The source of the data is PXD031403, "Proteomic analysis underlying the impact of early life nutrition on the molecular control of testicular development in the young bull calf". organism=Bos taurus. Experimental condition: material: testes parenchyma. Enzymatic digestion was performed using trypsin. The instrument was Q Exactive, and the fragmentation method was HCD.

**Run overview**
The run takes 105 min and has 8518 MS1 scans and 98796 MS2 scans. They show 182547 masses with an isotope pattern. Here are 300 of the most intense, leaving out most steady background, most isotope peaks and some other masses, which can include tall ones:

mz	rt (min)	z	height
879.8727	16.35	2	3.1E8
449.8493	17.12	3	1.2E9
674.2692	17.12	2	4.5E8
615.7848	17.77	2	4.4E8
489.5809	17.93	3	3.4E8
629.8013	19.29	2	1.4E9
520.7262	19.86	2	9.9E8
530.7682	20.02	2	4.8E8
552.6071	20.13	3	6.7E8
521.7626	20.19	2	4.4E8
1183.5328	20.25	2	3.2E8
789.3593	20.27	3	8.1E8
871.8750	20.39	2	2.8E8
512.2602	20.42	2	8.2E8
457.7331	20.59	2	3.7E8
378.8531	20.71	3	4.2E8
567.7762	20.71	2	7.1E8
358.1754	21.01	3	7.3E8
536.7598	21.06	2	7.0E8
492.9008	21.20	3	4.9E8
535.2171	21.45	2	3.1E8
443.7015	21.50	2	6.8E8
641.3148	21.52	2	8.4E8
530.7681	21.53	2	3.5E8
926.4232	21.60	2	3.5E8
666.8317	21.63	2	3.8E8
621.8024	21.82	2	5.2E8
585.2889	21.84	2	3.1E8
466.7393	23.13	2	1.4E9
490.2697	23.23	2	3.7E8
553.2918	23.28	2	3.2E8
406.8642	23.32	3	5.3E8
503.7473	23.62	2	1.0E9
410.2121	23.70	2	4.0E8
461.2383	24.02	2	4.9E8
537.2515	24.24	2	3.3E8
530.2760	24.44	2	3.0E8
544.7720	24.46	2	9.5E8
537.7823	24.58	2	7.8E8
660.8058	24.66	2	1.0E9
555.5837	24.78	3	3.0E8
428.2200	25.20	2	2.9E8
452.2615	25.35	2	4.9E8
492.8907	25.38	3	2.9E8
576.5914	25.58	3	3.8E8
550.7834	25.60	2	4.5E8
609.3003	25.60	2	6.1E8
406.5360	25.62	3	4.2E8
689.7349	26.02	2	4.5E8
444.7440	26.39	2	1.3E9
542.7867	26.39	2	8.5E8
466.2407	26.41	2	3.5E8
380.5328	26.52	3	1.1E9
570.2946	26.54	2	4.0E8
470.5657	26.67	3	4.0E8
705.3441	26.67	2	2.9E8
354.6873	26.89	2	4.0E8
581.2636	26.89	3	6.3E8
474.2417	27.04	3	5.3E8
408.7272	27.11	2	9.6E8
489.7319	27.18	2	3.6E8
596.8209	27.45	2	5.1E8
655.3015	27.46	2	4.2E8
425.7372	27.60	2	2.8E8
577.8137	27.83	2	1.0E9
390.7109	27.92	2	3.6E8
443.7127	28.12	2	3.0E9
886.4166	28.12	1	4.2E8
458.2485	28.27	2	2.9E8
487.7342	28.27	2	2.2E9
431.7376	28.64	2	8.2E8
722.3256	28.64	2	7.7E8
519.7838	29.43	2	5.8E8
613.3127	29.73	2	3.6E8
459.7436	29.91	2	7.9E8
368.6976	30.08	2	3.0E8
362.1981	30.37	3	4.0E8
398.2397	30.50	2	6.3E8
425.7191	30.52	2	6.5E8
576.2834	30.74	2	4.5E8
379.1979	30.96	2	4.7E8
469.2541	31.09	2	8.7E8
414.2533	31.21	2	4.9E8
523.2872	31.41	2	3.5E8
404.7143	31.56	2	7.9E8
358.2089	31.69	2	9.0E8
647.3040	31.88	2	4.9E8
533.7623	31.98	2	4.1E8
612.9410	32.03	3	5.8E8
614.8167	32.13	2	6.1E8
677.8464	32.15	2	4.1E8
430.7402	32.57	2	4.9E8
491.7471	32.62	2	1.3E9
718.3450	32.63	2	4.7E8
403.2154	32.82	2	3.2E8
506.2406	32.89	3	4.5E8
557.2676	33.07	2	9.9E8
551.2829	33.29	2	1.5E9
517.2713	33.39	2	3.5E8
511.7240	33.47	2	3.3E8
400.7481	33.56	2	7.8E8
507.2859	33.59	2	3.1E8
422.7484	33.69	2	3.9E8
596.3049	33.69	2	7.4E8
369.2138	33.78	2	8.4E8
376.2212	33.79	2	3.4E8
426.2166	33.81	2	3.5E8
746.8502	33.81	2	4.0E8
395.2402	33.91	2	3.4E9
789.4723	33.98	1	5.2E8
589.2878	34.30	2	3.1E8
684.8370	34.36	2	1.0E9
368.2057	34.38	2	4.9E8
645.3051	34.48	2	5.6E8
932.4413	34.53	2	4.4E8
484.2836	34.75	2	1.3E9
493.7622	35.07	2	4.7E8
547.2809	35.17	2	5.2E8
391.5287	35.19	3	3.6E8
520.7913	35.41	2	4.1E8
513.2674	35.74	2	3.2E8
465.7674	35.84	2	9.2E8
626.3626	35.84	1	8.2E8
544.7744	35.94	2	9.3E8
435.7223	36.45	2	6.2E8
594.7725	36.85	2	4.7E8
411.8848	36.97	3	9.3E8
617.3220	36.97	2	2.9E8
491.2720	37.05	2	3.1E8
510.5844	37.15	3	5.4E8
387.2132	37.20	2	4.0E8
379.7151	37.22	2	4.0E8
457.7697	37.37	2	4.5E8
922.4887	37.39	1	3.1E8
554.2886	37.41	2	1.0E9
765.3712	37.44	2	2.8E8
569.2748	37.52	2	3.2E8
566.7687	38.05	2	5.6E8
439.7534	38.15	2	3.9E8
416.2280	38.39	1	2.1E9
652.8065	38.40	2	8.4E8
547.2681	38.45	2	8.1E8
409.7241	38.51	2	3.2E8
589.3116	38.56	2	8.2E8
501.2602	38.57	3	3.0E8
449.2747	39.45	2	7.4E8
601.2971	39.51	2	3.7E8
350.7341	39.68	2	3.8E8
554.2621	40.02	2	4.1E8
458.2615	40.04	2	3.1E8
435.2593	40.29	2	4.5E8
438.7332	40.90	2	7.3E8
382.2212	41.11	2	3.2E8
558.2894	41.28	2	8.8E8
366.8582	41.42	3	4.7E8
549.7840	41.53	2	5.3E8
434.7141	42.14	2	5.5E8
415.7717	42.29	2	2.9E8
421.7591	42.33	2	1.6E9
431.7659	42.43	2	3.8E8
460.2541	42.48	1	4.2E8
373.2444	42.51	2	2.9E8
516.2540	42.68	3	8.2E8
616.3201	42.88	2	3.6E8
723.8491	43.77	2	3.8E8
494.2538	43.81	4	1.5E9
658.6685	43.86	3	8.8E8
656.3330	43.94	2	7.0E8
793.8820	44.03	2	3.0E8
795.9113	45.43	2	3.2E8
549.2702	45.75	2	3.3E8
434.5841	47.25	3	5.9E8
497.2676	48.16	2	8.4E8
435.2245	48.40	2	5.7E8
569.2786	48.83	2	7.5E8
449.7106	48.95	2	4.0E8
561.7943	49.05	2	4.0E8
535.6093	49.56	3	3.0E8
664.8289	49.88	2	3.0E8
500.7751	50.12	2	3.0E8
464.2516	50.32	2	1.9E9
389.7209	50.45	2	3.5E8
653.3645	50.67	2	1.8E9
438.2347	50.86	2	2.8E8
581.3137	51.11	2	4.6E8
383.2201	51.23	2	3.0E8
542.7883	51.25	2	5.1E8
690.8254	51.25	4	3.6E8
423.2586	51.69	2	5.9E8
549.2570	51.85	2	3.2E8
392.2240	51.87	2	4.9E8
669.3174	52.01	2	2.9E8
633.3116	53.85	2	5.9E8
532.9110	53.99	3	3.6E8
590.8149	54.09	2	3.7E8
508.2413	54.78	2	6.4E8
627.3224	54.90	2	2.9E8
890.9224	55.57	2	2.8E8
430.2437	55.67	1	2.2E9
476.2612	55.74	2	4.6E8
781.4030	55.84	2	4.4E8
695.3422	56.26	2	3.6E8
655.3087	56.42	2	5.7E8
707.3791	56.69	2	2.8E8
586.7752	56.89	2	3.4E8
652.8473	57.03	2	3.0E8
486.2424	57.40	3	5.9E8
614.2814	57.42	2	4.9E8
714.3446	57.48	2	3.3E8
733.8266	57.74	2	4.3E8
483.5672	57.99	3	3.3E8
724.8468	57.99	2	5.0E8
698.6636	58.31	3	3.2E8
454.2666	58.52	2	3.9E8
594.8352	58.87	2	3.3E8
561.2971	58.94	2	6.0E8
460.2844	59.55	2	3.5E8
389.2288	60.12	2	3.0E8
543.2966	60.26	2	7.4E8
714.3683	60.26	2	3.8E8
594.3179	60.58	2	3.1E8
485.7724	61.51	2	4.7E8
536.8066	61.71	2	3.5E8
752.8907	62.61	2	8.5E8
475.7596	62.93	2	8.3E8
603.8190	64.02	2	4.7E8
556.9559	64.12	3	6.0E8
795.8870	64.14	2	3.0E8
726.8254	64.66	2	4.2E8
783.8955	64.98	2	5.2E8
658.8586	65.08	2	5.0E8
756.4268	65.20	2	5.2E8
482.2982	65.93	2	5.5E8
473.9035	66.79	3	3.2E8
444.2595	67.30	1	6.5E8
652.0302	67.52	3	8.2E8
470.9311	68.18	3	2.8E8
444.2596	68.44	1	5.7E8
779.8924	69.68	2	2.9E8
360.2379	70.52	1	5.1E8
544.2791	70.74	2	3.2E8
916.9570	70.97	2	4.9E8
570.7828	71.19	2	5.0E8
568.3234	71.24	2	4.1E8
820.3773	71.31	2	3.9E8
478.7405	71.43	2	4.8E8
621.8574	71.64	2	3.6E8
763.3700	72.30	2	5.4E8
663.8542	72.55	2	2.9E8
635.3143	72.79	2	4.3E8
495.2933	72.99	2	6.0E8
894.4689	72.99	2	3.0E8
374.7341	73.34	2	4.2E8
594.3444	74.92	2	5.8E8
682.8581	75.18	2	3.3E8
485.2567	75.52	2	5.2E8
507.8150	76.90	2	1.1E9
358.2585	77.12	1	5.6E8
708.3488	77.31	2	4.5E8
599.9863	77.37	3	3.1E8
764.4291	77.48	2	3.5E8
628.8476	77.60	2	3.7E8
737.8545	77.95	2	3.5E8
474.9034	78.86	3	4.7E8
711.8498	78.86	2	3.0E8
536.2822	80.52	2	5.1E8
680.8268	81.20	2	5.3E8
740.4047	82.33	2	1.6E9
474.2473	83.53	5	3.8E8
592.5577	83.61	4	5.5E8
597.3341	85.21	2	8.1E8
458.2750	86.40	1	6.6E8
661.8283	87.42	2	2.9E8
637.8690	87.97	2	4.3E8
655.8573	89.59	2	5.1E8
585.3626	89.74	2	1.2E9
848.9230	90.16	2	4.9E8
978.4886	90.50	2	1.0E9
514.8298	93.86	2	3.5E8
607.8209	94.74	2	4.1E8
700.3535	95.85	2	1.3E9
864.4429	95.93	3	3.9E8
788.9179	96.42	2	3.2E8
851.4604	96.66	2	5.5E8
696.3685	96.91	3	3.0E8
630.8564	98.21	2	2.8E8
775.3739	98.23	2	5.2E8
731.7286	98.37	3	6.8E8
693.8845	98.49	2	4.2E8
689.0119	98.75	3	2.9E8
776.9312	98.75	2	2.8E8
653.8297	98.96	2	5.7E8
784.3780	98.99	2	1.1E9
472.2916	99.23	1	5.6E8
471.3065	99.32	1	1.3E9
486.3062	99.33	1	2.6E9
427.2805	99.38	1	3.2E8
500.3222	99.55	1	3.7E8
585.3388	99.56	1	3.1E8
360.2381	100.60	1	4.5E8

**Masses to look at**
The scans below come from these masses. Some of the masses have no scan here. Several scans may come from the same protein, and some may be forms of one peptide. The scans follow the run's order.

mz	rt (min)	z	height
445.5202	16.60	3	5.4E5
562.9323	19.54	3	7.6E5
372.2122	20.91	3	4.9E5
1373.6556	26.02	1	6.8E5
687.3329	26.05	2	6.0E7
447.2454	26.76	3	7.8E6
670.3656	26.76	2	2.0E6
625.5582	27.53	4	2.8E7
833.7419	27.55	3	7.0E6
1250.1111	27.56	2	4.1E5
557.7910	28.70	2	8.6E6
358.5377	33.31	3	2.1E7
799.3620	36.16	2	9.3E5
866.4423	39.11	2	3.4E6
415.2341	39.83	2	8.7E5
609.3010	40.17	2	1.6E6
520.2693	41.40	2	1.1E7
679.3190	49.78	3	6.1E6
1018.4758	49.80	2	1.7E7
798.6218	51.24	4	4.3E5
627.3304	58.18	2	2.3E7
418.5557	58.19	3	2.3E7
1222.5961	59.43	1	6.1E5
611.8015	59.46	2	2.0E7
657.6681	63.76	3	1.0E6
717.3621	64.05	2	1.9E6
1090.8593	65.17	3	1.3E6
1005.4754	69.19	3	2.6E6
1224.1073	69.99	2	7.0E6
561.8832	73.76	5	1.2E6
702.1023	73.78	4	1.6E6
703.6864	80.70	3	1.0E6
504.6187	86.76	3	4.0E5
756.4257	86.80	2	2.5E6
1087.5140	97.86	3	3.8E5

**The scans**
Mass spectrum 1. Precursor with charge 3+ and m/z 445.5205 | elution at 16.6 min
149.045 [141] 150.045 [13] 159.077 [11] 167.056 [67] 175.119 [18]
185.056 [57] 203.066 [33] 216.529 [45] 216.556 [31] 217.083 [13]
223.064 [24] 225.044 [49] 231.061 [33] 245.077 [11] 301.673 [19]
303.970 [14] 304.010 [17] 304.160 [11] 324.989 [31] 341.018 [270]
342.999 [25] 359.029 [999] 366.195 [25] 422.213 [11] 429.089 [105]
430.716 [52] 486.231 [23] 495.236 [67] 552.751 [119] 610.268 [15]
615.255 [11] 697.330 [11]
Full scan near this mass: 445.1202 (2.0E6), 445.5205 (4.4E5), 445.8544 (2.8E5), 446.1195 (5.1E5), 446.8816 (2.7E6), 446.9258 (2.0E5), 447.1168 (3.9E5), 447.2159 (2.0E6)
Leading candidate: DDDEEEAARER (0.99)
From: L-caldesmon (Q8HYY3)
Peak identities: [(175.119, "y1"), (203.066, "a2"), (231.061, "b2"), (301.673, "y5 2+"), (304.160, "y2"), (366.195, "y6 2+"), (430.716, "y7 2+"), (486.231, "y8-H2O 2+"), (495.236, "y8 2+"), (552.751, "y9 2+"), (610.268, "y10 2+")]

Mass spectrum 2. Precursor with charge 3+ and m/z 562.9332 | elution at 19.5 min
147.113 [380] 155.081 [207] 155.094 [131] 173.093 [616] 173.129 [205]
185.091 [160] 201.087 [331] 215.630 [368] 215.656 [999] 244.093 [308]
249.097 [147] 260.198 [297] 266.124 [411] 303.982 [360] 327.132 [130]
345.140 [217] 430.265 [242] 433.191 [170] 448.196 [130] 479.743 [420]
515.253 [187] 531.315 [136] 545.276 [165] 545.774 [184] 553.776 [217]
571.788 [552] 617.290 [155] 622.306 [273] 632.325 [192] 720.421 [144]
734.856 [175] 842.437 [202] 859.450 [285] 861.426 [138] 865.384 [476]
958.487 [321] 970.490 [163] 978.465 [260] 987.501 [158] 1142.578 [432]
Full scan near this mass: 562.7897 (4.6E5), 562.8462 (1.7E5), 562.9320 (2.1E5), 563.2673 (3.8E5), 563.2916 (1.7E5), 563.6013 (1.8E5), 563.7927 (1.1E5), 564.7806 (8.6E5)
Leading candidate: AEDGATPSPSNETPK(cm)K (0.70); another sequence or form (0.30)
From: Myristoylated alanine-rich C-kinase substrate (MARCKS, P12624), if the peptide is right
Peak identities: [(147.113, "y1"), (173.093, "a2"), (201.087, "b2"), (244.093, "internal DGA"), (327.132, "internal NET-H2O"), (345.140, "internal NET"), (430.265, "y3"), (479.743, "y8 2+"), (531.315, "y4"), (571.788, "y10 2+"), (622.306, "y11 2+"), (734.856, "y14-H2O 2+"), (861.426, "y7"), (958.487, "y8"), (1142.578, "y10")]

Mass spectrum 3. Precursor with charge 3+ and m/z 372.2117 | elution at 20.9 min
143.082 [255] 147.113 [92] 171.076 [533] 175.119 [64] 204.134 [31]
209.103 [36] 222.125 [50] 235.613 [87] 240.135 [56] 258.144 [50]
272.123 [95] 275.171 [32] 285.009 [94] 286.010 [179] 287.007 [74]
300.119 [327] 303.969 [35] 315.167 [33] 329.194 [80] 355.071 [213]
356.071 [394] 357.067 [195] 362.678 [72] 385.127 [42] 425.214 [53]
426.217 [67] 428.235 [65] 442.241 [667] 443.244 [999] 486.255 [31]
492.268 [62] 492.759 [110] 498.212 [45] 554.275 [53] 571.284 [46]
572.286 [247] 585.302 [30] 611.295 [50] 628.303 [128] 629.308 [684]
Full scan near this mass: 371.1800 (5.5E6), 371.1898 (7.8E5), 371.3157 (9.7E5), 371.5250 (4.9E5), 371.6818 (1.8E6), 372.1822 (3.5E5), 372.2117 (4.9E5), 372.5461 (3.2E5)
Leading candidate: LQEALERQK (0.50); another sequence or form (0.50)
From: L-caldesmon (Q8HYY3), if the peptide is right
Peak identities: [(147.113, "y1"), (258.144, "y2-NH3"), (275.171, "y2"), (428.235, "y7-H2O 2+"), (492.268, "y8-H2O 2+"), (492.759, "y8-NH3 2+")]

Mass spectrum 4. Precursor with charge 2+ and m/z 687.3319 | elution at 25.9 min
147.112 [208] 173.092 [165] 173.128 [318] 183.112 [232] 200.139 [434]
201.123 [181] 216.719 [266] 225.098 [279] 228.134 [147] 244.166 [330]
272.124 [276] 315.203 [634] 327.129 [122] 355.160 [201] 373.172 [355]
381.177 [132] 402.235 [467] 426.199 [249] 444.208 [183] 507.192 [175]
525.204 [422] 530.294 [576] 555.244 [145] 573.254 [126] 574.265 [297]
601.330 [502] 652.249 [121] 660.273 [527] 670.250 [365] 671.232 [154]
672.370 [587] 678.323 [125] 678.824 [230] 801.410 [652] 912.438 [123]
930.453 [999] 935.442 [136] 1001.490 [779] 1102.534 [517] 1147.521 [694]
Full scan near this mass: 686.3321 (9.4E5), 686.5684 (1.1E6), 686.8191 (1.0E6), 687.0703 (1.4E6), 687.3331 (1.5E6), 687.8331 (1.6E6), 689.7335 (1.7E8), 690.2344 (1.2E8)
Leading candidate: GDVTAEEAAGASPAK (0.99)
From: MARCKS-related protein (MARCKSL1, Q0VBZ9)
Peak identities: [(147.112, "y1"), (173.092, "internal TA"), (200.139, "y2-H2O"), (201.123, "y2-NH3"), (272.124, "b3"), (315.203, "y3"), (355.160, "b4-H2O"), (373.172, "b4"), (402.235, "y4"), (426.199, "b5-H2O"), (444.208, "b5"), (530.294, "y6"), (555.244, "b6-H2O"), (573.254, "b6"), (601.330, "y7"), (672.370, "y8"), (678.323, "precursor-H2O 2+"), (678.824, "precursor-NH3 2+"), (801.410, "y9"), (912.438, "y10-H2O"), (930.453, "y10"), (1001.490, "y11"), (1102.534, "y12")]

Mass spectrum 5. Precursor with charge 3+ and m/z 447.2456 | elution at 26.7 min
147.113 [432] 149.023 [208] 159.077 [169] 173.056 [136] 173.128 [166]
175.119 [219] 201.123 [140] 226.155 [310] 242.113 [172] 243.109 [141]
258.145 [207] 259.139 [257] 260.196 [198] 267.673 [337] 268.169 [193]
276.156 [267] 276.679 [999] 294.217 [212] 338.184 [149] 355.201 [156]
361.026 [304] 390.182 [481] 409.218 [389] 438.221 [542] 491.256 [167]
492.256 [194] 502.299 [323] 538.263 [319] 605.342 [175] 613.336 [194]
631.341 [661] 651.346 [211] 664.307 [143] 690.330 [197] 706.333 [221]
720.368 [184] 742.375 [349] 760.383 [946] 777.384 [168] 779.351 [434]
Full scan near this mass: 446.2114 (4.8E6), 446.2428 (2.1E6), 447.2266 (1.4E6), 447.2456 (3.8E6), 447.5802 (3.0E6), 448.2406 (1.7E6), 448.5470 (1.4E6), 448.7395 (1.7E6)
Leading candidate: PKPGSIEENQLK (0.99)
From: L-caldesmon (Q8HYY3)
Peak identities: [(147.113, "y1"), (226.155, "b2"), (242.113, "internal PGS"), (258.145, "internal GSI"), (260.196, "y2"), (355.201, "b7 2+"), (502.299, "y4"), (613.336, "y5-H2O"), (631.341, "y5"), (742.375, "y6-H2O"), (760.383, "y6")]

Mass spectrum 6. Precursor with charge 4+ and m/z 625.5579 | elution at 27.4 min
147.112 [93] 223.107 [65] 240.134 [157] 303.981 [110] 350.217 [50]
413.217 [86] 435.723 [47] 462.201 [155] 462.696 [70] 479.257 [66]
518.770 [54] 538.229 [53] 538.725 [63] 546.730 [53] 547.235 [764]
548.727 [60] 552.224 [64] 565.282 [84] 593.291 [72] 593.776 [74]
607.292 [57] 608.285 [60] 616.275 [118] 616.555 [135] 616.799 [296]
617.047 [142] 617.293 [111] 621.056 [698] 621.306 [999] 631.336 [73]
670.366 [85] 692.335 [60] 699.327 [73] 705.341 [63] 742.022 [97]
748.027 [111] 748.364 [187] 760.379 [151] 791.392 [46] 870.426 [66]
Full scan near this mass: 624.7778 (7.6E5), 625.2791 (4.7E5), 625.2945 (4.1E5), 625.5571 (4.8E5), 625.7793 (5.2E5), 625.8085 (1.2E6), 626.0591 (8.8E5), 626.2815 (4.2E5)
Relative to scan 5, the neutral mass is about 1159.49 Da heavier. Recurring here: that scan's y1, y5 and y6.
Leading candidate: EKEEEEEEKPKPGSIEENQLK (0.90)
From: L-caldesmon (Q8HYY3)
Peak identities: [(147.112, "y1"), (240.134, "b2-H2O"), (593.291, "y20 4+"), (621.056, "precursor-H2O 4+"), (621.306, "precursor-NH3 4+"), (631.336, "y5"), (670.366, "y12 2+"), (748.027, "y19 3+"), (748.364, "y19 3+ isotope"), (760.379, "y6"), (870.426, "b15 2+")]

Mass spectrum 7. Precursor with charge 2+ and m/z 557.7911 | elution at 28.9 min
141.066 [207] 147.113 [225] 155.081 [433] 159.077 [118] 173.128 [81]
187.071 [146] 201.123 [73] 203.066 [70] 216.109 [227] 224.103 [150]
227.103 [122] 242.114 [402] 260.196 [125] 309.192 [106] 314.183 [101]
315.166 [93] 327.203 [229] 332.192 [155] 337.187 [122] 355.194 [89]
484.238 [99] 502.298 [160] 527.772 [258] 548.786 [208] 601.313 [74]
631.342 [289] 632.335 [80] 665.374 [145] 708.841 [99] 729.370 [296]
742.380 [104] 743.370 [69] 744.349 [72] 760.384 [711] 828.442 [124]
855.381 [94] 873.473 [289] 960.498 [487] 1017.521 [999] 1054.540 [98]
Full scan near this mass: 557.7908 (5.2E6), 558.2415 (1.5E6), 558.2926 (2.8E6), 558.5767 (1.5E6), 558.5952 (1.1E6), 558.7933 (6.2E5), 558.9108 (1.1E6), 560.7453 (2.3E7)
Relative to scan 5, this peptide measures about 225.15 Da lighter. Shared peaks include that scan's y1, y2, y4, y5 and y6.
Leading candidate: PGSIEENQLK (0.99)
From: L-caldesmon (Q8HYY3)
Peak identities: [(147.113, "y1"), (155.081, "b2"), (173.128, "internal SI-CO"), (201.123, "internal SI"), (224.103, "b3-H2O"), (242.114, "b3"), (260.196, "y2"), (327.203, "a4"), (337.187, "b4-H2O"), (355.194, "b4"), (484.238, "b5"), (502.298, "y4"), (548.786, "precursor-H2O 2+"), (631.342, "y5"), (760.384, "y6"), (855.381, "b8"), (873.473, "y7"), (960.498, "y8"), (1017.521, "y9")]

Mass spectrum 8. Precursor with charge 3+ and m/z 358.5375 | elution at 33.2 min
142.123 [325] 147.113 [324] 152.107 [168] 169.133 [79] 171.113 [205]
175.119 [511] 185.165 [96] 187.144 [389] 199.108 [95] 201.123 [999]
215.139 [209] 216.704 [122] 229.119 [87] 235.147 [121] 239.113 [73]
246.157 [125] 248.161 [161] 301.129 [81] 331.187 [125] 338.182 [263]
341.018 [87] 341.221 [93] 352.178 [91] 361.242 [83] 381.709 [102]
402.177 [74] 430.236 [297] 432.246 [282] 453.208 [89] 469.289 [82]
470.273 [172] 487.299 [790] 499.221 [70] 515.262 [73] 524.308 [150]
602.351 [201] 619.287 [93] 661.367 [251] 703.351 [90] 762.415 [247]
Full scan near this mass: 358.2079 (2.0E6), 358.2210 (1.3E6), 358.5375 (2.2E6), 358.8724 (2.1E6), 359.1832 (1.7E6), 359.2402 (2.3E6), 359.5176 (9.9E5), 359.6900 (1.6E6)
Leading candidate: LTPTHYLTK (0.99)
From: Dolichyl-diphosphooligosaccharide--protein glycosyltransferase subunit 2 (RPN2, Q3SZI6)
Peak identities: [(147.113, "y1"), (187.144, "a2"), (215.139, "b2"), (248.161, "y2"), (331.187, "y5 2+"), (361.242, "y3"), (381.709, "y6 2+"), (402.177, "internal THY"), (430.236, "y7 2+"), (515.262, "internal THYL"), (524.308, "y4"), (661.367, "y5"), (762.415, "y6")]

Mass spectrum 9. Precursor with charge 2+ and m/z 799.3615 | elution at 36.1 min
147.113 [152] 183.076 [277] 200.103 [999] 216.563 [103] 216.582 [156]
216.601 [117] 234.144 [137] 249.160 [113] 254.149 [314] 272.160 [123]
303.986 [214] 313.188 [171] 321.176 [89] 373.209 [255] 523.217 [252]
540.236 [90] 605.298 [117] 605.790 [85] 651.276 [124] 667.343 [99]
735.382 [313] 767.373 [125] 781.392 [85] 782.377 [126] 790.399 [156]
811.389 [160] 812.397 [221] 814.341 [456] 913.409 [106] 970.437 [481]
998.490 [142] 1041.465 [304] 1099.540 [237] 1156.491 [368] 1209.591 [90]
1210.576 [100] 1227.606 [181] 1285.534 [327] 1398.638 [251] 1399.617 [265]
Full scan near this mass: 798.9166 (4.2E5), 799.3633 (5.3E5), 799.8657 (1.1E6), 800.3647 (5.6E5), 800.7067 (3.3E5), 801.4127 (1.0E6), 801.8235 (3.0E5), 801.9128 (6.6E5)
Leading candidate: AQLEDAGVYQC(cam)ESK (0.99)
From: Vascular cell adhesion protein 1 (VCAM1, A7MBB0)
Peak identities: [(147.113, "y1"), (183.076, "b2-NH3"), (200.103, "b2"), (234.144, "y2"), (313.188, "b3"), (523.217, "y4"), (540.236, "b5-NH3"), (651.276, "y5"), (814.341, "y6"), (913.409, "y7"), (970.437, "y8"), (1041.465, "y9"), (1156.491, "y10"), (1285.534, "y11")]

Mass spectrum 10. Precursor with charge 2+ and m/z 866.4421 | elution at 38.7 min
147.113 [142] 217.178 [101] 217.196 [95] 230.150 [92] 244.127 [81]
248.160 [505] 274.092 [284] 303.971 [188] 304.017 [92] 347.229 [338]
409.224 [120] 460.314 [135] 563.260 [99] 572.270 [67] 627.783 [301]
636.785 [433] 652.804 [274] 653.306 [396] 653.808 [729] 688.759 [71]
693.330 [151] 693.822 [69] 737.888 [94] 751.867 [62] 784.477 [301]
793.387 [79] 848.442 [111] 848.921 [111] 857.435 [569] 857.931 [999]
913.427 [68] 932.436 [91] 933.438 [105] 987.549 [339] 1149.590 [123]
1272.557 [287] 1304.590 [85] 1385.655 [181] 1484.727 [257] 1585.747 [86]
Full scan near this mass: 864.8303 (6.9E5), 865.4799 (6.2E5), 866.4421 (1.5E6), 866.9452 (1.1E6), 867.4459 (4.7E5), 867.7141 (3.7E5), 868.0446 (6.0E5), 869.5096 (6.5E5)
Leading candidate: QERQELEETEIVTK (0.99)
From: L-caldesmon (Q8HYY3)
Peak identities: [(147.113, "y1"), (230.150, "y2-H2O"), (248.160, "y2"), (347.229, "y3"), (460.314, "y4"), (563.260, "b9-H2O 2+"), (572.270, "b9 2+"), (627.783, "b10-H2O 2+"), (636.785, "b10 2+"), (653.306, "b5-H2O"), (693.330, "b11 2+"), (737.888, "y12 2+"), (793.387, "b13 2+"), (857.435, "precursor-H2O 2+"), (857.931, "precursor-NH3 2+"), (913.427, "b7"), (1272.557, "b10"), (1385.655, "b11"), (1484.727, "b12"), (1585.747, "b13")]

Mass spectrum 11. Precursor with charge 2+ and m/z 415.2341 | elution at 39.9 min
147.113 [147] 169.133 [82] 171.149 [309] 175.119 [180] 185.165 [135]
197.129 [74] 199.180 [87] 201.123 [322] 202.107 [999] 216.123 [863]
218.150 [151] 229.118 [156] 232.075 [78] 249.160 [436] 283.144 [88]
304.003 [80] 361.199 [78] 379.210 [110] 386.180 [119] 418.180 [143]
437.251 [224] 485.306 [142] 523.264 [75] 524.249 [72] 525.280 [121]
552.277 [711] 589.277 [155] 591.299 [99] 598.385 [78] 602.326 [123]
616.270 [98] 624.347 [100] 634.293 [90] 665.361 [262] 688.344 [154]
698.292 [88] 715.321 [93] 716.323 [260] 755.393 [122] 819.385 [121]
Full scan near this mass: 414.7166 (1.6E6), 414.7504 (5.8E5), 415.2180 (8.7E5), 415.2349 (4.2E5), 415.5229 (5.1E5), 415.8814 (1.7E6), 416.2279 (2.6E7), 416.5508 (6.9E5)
Leading candidate: AC(cam)LPQIK (0.40); another sequence or form (0.60)
From: Copine-3 (CPNE3, A5PJY9), if the peptide is right
Peak identities: [(147.113, "y1"), (232.075, "b2"), (485.306, "y4"), (598.385, "y5")]

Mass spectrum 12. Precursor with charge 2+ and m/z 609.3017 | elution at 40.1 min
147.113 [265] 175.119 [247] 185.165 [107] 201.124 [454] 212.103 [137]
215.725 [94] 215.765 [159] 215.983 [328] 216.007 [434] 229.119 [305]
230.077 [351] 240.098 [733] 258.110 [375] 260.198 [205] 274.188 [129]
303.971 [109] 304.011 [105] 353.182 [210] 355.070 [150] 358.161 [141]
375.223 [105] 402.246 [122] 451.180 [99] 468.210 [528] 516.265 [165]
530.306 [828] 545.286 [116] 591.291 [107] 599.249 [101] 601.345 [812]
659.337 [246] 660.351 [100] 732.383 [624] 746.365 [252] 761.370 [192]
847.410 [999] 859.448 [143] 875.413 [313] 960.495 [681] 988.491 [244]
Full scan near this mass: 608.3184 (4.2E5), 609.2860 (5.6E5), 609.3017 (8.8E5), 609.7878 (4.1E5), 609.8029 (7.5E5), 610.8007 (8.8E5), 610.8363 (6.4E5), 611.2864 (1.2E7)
Leading candidate: EQLDMAGAQVR (0.99)
From: Dynactin subunit 1 (DCTN1, A5PKJ3)
Peak identities: [(175.119, "y1"), (201.124, "internal LD-CO"), (229.119, "internal LD"), (240.098, "b2-H2O"), (258.110, "b2"), (274.188, "y2"), (353.182, "b3-H2O"), (402.246, "y3"), (468.210, "b4-H2O"), (530.306, "y5"), (599.249, "b5-H2O"), (601.345, "y6"), (732.383, "y7"), (847.410, "y8"), (960.495, "y9")]
Probable second peptide in the scan: DNLNDDGVDLK (2+, m/z 609.29): y1 147.113, b2 230.077, y2 260.198, y3 375.223, y7 761.370, y8 875.413, y9 988.491

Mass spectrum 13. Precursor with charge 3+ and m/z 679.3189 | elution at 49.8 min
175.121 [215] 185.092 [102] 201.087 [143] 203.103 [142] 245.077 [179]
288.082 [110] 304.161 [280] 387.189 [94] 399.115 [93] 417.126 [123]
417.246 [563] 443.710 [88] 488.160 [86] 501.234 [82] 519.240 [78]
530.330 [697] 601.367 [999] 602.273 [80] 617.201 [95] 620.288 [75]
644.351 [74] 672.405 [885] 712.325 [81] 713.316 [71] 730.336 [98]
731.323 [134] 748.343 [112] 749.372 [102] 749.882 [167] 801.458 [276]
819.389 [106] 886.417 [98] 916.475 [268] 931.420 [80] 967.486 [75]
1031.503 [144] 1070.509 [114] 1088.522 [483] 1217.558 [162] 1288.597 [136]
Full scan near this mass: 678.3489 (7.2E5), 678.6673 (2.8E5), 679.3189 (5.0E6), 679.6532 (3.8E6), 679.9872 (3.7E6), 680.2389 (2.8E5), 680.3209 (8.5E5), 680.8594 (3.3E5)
Leading candidate: TTTTNTQAEGDDEAALLER (0.99)
From: L-caldesmon (Q8HYY3)
Peak identities: [(175.121, "y1"), (185.092, "b2-H2O"), (201.087, "internal AE"), (203.103, "b2"), (245.077, "internal DE"), (288.082, "internal GDD"), (304.161, "y2"), (387.189, "b4-H2O"), (417.126, "internal EGDD"), (417.246, "y3"), (501.234, "b5-H2O"), (519.240, "b5"), (530.330, "y4"), (601.367, "y5"), (602.273, "b6-H2O"), (620.288, "b6"), (672.405, "y6"), (730.336, "b7-H2O"), (731.323, "b7-NH3"), (748.343, "b7"), (801.458, "y7"), (819.389, "b8"), (916.475, "y8"), (1031.503, "y9"), (1070.509, "y10-H2O"), (1088.522, "y10"), (1217.558, "y11"), (1288.597, "y12")]

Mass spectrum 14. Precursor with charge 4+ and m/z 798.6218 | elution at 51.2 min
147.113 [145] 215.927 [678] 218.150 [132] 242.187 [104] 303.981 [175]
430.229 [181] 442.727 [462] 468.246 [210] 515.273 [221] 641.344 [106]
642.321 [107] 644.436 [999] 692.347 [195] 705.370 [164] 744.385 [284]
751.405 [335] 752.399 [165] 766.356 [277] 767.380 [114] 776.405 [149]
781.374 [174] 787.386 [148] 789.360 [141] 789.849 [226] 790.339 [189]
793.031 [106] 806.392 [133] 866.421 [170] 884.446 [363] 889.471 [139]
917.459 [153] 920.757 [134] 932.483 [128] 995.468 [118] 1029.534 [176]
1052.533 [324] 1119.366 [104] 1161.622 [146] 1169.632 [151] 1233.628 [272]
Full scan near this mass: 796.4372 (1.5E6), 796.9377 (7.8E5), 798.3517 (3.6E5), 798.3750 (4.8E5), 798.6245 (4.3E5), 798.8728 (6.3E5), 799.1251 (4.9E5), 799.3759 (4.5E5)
Leading candidate: GEGESPPVNGTEEAAGATGDAIEPAPPSQGAEAK (0.60); another sequence or form (0.40)
From: MARCKS-related protein (MARCKSL1, Q0VBZ9), if the peptide is right
Peak identities: [(147.113, "y1"), (218.150, "y2"), (442.727, "y9 2+"), (787.386, "y8"), (884.446, "y9"), (1052.533, "y11")]

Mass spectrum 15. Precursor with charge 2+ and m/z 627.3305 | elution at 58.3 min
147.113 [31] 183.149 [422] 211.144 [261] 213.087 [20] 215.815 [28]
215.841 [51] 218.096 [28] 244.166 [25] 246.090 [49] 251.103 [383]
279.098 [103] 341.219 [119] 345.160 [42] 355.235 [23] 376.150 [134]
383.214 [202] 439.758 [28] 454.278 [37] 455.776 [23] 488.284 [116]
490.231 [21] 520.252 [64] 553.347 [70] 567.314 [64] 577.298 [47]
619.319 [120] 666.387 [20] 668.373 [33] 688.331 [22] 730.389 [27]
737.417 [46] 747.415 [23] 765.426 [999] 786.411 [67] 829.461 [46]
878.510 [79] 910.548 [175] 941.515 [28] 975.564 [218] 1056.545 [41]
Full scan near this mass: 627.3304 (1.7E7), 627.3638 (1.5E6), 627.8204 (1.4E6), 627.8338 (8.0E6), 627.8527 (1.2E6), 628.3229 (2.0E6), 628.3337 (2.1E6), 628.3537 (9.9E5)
Leading candidate: DYPLPDVAHVK (0.99)
From: Cytochrome c oxidase subunit 4 isoform 1, mitochondrial (COX4I1, P00423)
Peak identities: [(147.113, "y1"), (183.149, "internal PL-CO"), (211.144, "internal PL"), (213.087, "internal PD"), (251.103, "a2"), (279.098, "b2"), (376.150, "b3"), (383.214, "y7 2+"), (439.758, "y8 2+"), (454.278, "y4"), (488.284, "y9 2+"), (520.252, "internal PDVAH"), (553.347, "y5"), (619.319, "internal PDVAHV"), (668.373, "y6"), (747.415, "y7-H2O"), (765.426, "y7"), (878.510, "y8"), (975.564, "y9")]
Probable second peptide in the scan: TPDGFAVPEPPK (2+, m/z 627.82): y2 244.166, y3 341.219, y5 567.314, y6 666.387, b7 688.331, y7 737.417, y9 941.515

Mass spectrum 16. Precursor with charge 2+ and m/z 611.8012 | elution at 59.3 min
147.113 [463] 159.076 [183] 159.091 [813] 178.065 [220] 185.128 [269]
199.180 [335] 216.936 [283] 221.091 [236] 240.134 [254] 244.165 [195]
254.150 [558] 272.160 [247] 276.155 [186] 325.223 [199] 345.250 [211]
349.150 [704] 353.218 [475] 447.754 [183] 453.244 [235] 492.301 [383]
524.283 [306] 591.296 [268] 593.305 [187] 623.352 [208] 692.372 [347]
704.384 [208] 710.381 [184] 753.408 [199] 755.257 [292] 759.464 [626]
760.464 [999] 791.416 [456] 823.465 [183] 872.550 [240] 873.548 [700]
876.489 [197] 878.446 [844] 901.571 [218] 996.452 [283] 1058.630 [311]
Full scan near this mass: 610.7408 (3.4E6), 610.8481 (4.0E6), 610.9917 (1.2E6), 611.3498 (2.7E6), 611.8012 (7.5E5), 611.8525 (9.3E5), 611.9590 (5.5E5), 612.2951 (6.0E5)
Leading candidate: ASWSSLSIDEK (0.99)
From: Cytochrome c oxidase subunit 4 isoform 1, mitochondrial (COX4I1, P00423)
Peak identities: [(147.113, "y1"), (159.076, "b2"), (159.091, "immonium W"), (276.155, "y2"), (591.296, "y5"), (704.384, "y6"), (791.416, "y7"), (878.446, "y8")]
Probable second peptide in the scan: YGQISEVVVVK (2+, m/z 610.85): b2 221.091, y3 345.250, b3 349.150, y7 759.464, y8 872.550

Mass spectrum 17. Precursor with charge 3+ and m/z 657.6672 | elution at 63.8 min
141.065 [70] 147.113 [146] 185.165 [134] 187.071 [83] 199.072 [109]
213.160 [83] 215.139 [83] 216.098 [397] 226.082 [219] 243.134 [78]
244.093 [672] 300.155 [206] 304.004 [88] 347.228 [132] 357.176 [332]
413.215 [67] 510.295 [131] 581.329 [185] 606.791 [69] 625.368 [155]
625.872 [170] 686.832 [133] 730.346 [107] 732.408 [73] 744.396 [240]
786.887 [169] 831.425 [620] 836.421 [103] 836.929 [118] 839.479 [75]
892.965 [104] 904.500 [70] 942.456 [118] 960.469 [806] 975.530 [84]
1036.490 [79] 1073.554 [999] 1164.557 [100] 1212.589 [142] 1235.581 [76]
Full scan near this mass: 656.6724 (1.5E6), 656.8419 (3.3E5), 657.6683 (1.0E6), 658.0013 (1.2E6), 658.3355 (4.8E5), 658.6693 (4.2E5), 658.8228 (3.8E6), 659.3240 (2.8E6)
Leading candidate: ADLVISHAGAGSC(cam)LETLEK (0.99)
From: UDP-N-acetylglucosamine transferase subunit ALG13 (LOC107132045, A0A3Q1M8G4)
Peak identities: [(147.113, "y1"), (187.071, "b2"), (300.155, "b3"), (581.329, "b6-H2O"), (686.832, "y13 2+"), (730.346, "y14 2+"), (732.408, "y6"), (786.887, "y15 2+"), (836.421, "y16 2+"), (836.929, "y16 2+ isotope"), (892.965, "y17 2+"), (1036.490, "y9"), (1164.557, "y11"), (1235.581, "y12")]

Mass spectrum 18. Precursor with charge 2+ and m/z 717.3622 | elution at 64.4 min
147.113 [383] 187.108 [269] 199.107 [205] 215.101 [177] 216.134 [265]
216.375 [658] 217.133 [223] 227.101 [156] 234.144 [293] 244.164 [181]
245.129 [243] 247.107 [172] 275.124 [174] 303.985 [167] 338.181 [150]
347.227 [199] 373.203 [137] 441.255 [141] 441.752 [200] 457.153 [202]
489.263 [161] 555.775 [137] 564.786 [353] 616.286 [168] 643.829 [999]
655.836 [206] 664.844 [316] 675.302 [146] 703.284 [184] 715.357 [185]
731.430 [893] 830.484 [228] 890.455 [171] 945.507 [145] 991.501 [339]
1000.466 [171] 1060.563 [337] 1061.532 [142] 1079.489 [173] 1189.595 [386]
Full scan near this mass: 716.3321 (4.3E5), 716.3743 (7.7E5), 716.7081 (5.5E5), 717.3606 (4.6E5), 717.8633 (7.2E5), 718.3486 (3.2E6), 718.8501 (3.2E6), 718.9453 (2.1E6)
Leading candidate: FPEDDVPSTVLSK (0.99)
From: Dolichyl-diphosphooligosaccharide--protein glycosyltransferase subunit 2 (RPN2, Q3SZI6)
Peak identities: [(147.113, "y1"), (187.108, "internal DV-CO"), (199.107, "internal PE-CO"), (215.101, "internal DV"), (216.134, "y2-H2O"), (217.133, "a2"), (227.101, "internal PE"), (234.144, "y2"), (245.129, "b2"), (347.227, "y3"), (457.153, "internal PEDD"), (643.829, "y12 2+"), (675.302, "a6"), (703.284, "b6"), (731.430, "y7"), (830.484, "y8"), (945.507, "y9"), (1060.563, "y10"), (1189.595, "y11")]

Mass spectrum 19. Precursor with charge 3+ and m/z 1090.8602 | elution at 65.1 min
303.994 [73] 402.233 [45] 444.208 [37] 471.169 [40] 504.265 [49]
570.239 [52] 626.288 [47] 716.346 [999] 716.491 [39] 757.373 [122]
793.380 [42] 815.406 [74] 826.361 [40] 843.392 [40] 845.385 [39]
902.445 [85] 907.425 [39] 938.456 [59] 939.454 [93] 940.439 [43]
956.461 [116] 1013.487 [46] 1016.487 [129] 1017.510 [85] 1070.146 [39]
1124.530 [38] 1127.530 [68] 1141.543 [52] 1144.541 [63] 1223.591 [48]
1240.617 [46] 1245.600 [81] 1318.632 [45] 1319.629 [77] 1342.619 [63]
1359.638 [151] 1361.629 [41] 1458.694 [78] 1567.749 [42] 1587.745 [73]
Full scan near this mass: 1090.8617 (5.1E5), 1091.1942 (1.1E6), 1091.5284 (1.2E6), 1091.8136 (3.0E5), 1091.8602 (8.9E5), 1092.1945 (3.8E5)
Leading candidate: QKQEEEALGQVTDQVEVNTQNSVPDEEVK (0.99)
From: L-caldesmon (Q8HYY3)
Peak identities: [(444.208, "internal QVTD"), (471.169, "internal PDEE"), (504.265, "y4"), (570.239, "internal PDEEV"), (716.346, "y6"), (815.406, "y7"), (826.361, "b7-NH3"), (843.392, "b7"), (902.445, "y8"), (938.456, "b8-H2O"), (956.461, "b8"), (1013.487, "b9"), (1016.487, "y9"), (1124.530, "b10-NH3"), (1127.530, "y10-NH3"), (1141.543, "b10"), (1144.541, "y10"), (1223.591, "b11-NH3"), (1240.617, "b11"), (1245.600, "y11"), (1342.619, "y12-NH3"), (1359.638, "y12"), (1458.694, "y13"), (1587.745, "y14")]

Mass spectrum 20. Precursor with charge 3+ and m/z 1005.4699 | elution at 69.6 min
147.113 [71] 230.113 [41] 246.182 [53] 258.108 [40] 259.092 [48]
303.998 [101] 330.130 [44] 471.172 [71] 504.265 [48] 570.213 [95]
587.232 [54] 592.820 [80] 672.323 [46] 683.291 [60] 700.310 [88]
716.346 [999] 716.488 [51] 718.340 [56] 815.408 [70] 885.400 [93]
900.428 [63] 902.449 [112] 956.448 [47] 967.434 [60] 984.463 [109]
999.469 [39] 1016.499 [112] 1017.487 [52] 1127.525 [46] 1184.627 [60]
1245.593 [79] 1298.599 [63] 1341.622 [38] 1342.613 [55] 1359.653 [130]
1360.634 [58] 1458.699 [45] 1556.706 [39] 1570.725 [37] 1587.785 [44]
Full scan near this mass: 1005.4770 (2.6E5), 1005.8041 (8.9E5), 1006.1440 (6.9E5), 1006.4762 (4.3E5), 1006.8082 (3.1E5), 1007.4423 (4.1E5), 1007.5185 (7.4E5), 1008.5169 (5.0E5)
Against scan 19, this peptide measures about 256.17 Da lighter. Recurring here: that scan's y4, y6, y7, y8, y9, y11, y12 and y13. Shifted by that mass: scan 19's b7 to 587.232 (b5 here), b11 to 984.463 (b9 here).
Leading candidate: QEEEALGQVTDQVEVNTQNSVPDEEVK (0.99)
From: L-caldesmon (Q8HYY3)
Peak identities: [(147.113, "y1"), (230.113, "a2"), (246.182, "y2"), (258.108, "b2"), (259.092, "internal EE"), (330.130, "internal EEA"), (471.172, "internal PDEE"), (504.265, "y4"), (570.213, "b5-NH3"), (587.232, "b5"), (672.323, "a6"), (683.291, "b6-NH3"), (700.310, "b6"), (716.346, "y6"), (815.408, "y7"), (885.400, "b8"), (902.449, "y8"), (956.448, "y17-H2O 2+"), (967.434, "b9-NH3"), (984.463, "b9"), (999.469, "precursor-H2O 3+"), (1016.499, "y9"), (1127.525, "y10-NH3"), (1245.593, "y11"), (1341.622, "y12-H2O"), (1342.613, "y12-NH3"), (1359.653, "y12"), (1458.699, "y13"), (1556.706, "b14"), (1570.725, "y14-NH3")]

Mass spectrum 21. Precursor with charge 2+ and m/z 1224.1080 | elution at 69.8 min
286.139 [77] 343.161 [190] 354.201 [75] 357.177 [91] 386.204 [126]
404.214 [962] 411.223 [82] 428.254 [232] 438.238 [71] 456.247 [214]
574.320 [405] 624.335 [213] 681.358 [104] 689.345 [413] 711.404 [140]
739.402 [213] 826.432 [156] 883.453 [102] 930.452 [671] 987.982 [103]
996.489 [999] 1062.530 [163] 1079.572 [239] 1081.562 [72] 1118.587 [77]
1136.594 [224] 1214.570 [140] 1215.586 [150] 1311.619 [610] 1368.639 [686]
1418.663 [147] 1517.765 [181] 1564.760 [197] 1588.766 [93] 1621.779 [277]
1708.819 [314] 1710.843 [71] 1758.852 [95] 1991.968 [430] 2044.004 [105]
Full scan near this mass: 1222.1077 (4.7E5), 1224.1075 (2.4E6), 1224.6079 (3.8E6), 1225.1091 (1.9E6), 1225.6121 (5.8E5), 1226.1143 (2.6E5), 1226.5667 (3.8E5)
Leading candidate: unknown

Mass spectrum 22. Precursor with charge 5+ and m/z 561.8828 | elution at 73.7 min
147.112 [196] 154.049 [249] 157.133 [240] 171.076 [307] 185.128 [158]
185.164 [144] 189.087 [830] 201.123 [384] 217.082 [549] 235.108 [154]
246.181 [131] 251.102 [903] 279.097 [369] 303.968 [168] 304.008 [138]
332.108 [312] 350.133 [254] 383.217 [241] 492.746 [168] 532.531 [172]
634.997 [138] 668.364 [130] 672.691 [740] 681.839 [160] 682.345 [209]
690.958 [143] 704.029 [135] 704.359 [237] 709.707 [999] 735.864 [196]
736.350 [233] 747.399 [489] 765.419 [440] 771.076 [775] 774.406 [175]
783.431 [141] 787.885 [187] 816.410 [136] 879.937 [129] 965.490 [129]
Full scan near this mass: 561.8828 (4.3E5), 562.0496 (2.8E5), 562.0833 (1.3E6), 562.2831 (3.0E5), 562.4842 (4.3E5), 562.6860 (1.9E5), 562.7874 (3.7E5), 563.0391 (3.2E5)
Compared with scan 15, the neutral mass is about 1551.73 Da heavier. The peaks in common include scan 15's y1, y6, y7 and y7 2+.
Leading candidate: SEDYALPSYVDRRDYPLPDVAHVK (0.90)
From: Cytochrome c oxidase subunit 4 isoform 1, mitochondrial (COX4I1, P00423)
Peak identities: [(147.112, "y1"), (157.133, "internal AL-CO"), (185.128, "internal AL"), (189.087, "a2"), (217.082, "b2"), (235.108, "internal YA"), (246.181, "y2"), (251.102, "internal SY"), (279.097, "internal DY"), (332.108, "b3"), (350.133, "internal DYA"), (383.217, "y7 2+"), (668.364, "y6"), (709.707, "y18 3+"), (747.399, "y19 3+"), (765.419, "y7"), (771.076, "y20 3+"), (783.431, "y13 2+")]

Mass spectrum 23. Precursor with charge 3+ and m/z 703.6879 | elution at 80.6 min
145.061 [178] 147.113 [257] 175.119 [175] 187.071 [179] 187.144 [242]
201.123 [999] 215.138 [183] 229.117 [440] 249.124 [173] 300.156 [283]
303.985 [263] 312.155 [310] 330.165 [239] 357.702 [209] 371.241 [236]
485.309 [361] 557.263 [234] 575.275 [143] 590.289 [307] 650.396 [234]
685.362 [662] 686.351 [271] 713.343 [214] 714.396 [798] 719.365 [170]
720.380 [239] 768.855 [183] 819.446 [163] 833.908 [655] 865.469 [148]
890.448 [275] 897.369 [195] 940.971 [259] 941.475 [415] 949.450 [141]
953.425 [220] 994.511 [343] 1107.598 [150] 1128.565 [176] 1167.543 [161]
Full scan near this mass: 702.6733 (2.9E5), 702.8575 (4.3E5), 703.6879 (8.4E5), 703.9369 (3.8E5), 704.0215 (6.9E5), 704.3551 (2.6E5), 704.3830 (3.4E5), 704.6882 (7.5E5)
Leading candidate: DLTILQC(cam)HGELDPM(ox)VPVR (0.99)
From: palmitoyl-protein hydrolase (LYPLA2, A0AAA9S0E0)
Peak identities: [(175.119, "y1"), (187.071, "internal GE"), (187.144, "internal LT-CO"), (201.123, "a2"), (215.138, "internal LT"), (229.117, "b2"), (300.156, "internal GEL"), (312.155, "b3-H2O"), (330.165, "b3"), (357.702, "y6 2+"), (371.241, "y3"), (575.275, "b10-H2O 2+"), (650.396, "y6-CH4SO"), (713.343, "y12 2+"), (714.396, "y6"), (768.855, "y13-NH3 2+"), (833.908, "y14 2+"), (890.448, "y15 2+"), (940.971, "y16 2+"), (941.475, "y16 2+ isotope"), (1128.565, "y10"), (1167.543, "b10")]

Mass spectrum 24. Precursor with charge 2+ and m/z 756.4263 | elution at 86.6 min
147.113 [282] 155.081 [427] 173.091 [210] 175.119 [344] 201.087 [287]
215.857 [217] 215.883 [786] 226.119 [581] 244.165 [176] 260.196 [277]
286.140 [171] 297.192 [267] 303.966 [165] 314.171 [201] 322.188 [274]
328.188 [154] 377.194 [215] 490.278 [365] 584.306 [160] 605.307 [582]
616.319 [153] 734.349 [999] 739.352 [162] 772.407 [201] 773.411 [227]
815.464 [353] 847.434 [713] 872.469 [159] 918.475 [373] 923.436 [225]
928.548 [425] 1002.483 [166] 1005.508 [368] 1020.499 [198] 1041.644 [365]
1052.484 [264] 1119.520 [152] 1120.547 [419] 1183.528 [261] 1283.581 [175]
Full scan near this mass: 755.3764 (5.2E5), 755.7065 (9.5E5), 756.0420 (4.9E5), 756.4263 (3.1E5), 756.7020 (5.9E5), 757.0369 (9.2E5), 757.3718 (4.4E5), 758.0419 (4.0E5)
Leading candidate: SPSAQLLEQVAQLK (0.90)
From: Dynactin subunit 1 (DCTN1, A5PKJ3)
Peak identities: [(147.113, "y1"), (260.196, "y2"), (584.306, "b6"), (815.464, "y7"), (928.548, "y8"), (1041.644, "y9")]
Probable second peptide in the scan: EALLLHNNDQDSALEDLMAR (3+, m/z 756.70): y1 175.119, b2 201.087, b3 314.171, y3 377.194, y4 490.278, y5 605.307, y6 734.349, y7 847.434, y8 918.475, y9 1005.508

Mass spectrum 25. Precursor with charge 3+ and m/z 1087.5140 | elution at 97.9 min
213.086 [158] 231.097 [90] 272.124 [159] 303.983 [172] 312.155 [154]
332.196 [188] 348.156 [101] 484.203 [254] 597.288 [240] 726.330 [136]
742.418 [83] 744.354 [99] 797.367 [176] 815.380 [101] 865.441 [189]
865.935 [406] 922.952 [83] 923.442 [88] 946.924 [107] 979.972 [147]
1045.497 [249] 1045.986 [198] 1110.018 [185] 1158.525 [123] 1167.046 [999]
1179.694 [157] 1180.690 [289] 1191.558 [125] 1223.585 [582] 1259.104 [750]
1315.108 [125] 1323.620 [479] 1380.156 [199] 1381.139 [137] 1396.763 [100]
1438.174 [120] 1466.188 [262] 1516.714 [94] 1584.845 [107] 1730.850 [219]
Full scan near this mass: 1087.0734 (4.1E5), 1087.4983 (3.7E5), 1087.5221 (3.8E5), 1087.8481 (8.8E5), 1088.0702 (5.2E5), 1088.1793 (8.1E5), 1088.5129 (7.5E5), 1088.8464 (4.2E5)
Leading candidate: ETVGDLEAINEMNDELQENARETELELR (0.90)
From: Dynactin subunit 1 (DCTN1, A5PKJ3)
Peak identities: [(213.086, "b2-H2O"), (231.097, "b2"), (272.124, "internal VGD"), (312.155, "b3-H2O"), (484.203, "b5-H2O"), (597.288, "b6-H2O"), (726.330, "b7-H2O"), (742.418, "y6-H2O"), (744.354, "b7"), (797.367, "b8-H2O"), (815.380, "b8"), (865.441, "y14 2+"), (922.952, "y15 2+"), (979.972, "y16 2+"), (1045.497, "y17 2+"), (1110.018, "y18 2+"), (1158.525, "y19-NH3 2+"), (1167.046, "y19 2+"), (1223.585, "y20 2+"), (1259.104, "y21 2+"), (1315.108, "y22-NH3 2+"), (1323.620, "y22 2+"), (1380.156, "y23 2+"), (1466.188, "y25 2+")]

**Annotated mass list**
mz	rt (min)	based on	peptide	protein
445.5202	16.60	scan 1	DDDEEEAARER	L-caldesmon (Q8HYY3)
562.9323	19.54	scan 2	AEDGATPSPSNETPK(cm)K (uncertain)	MARCKS, if the peptide is right
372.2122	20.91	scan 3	LQEALERQK (only a guess)	L-caldesmon (Q8HYY3), if the peptide is right
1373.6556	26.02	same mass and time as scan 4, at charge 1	GDVTAEEAAGASPAK	MARCKSL1
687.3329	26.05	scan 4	GDVTAEEAAGASPAK	MARCKSL1
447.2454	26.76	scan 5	PKPGSIEENQLK	L-caldesmon (Q8HYY3)
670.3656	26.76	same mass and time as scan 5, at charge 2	PKPGSIEENQLK	L-caldesmon (Q8HYY3)
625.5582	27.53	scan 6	EKEEEEEEKPKPGSIEENQLK	L-caldesmon (Q8HYY3)
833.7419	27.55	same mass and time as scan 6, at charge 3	EKEEEEEEKPKPGSIEENQLK	L-caldesmon (Q8HYY3)
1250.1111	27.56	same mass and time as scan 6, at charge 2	EKEEEEEEKPKPGSIEENQLK	L-caldesmon (Q8HYY3)
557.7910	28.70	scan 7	PGSIEENQLK	L-caldesmon (Q8HYY3)
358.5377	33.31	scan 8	LTPTHYLTK	RPN2
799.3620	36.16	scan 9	AQLEDAGVYQC(cam)ESK	VCAM1
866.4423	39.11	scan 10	QERQELEETEIVTK	L-caldesmon (Q8HYY3)
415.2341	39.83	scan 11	AC(cam)LPQIK (only a guess)	CPNE3, if the peptide is right
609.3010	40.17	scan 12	EQLDMAGAQVR	DCTN1
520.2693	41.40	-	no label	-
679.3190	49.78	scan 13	TTTTNTQAEGDDEAALLER	L-caldesmon (Q8HYY3)
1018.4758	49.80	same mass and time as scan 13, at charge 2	TTTTNTQAEGDDEAALLER	L-caldesmon (Q8HYY3)
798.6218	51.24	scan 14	GEGESPPVNGTEEAAGATGDAIEPAPPSQGAEAK (uncertain)	MARCKSL1, if the peptide is right
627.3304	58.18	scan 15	DYPLPDVAHVK	COX4I1
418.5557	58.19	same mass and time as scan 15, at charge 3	DYPLPDVAHVK	COX4I1
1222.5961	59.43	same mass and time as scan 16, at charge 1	ASWSSLSIDEK	COX4I1
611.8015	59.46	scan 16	ASWSSLSIDEK	COX4I1
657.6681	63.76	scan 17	ADLVISHAGAGSC(cam)LETLEK	UDP-N-acetylglucosamine transferase subunit ALG13 (A0A3Q1M8G4)
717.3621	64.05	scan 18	FPEDDVPSTVLSK	RPN2
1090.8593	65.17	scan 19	QKQEEEALGQVTDQVEVNTQNSVPDEEVK	L-caldesmon (Q8HYY3)
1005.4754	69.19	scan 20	QEEEALGQVTDQVEVNTQNSVPDEEVK	L-caldesmon (Q8HYY3)
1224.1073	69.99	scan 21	no label	-
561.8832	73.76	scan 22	SEDYALPSYVDRRDYPLPDVAHVK	COX4I1
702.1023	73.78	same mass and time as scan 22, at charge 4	SEDYALPSYVDRRDYPLPDVAHVK	COX4I1
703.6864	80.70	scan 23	DLTILQC(cam)HGELDPM(ox)VPVR	LYPLA2
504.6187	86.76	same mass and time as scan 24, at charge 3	SPSAQLLEQVAQLK	DCTN1
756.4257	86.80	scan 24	SPSAQLLEQVAQLK	DCTN1
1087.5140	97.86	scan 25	ETVGDLEAINEMNDELQENARETELELR	DCTN1

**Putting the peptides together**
- Scans 1, 5, 6, 7, 10, 13, 19 and 20: 8 peptides of L-caldesmon (Q8HYY3). These scans cover residues 31-41, 52-99, 157-170 and 189-209 of its 535 residues. Scan 3 may belong here too.
- Scans 8 and 18: 2 peptides of Dolichyl-diphosphooligosaccharide--protein glycosyltransferase subunit 2 (RPN2, Q3SZI6). These scans cover residues 23-31 and 505-517 of its 631 residues.
- Scans 12, 24 and 25: 3 peptides of Dynactin subunit 1 (DCTN1, A5PKJ3). These scans cover residues 422-460 and 1141-1154 of its 1239 residues.
- Scans 15, 16 and 22: 3 peptides of Cytochrome c oxidase subunit 4 isoform 1, mitochondrial (COX4I1, P00423). These scans cover residues 30-53 and 68-78 of its 169 residues.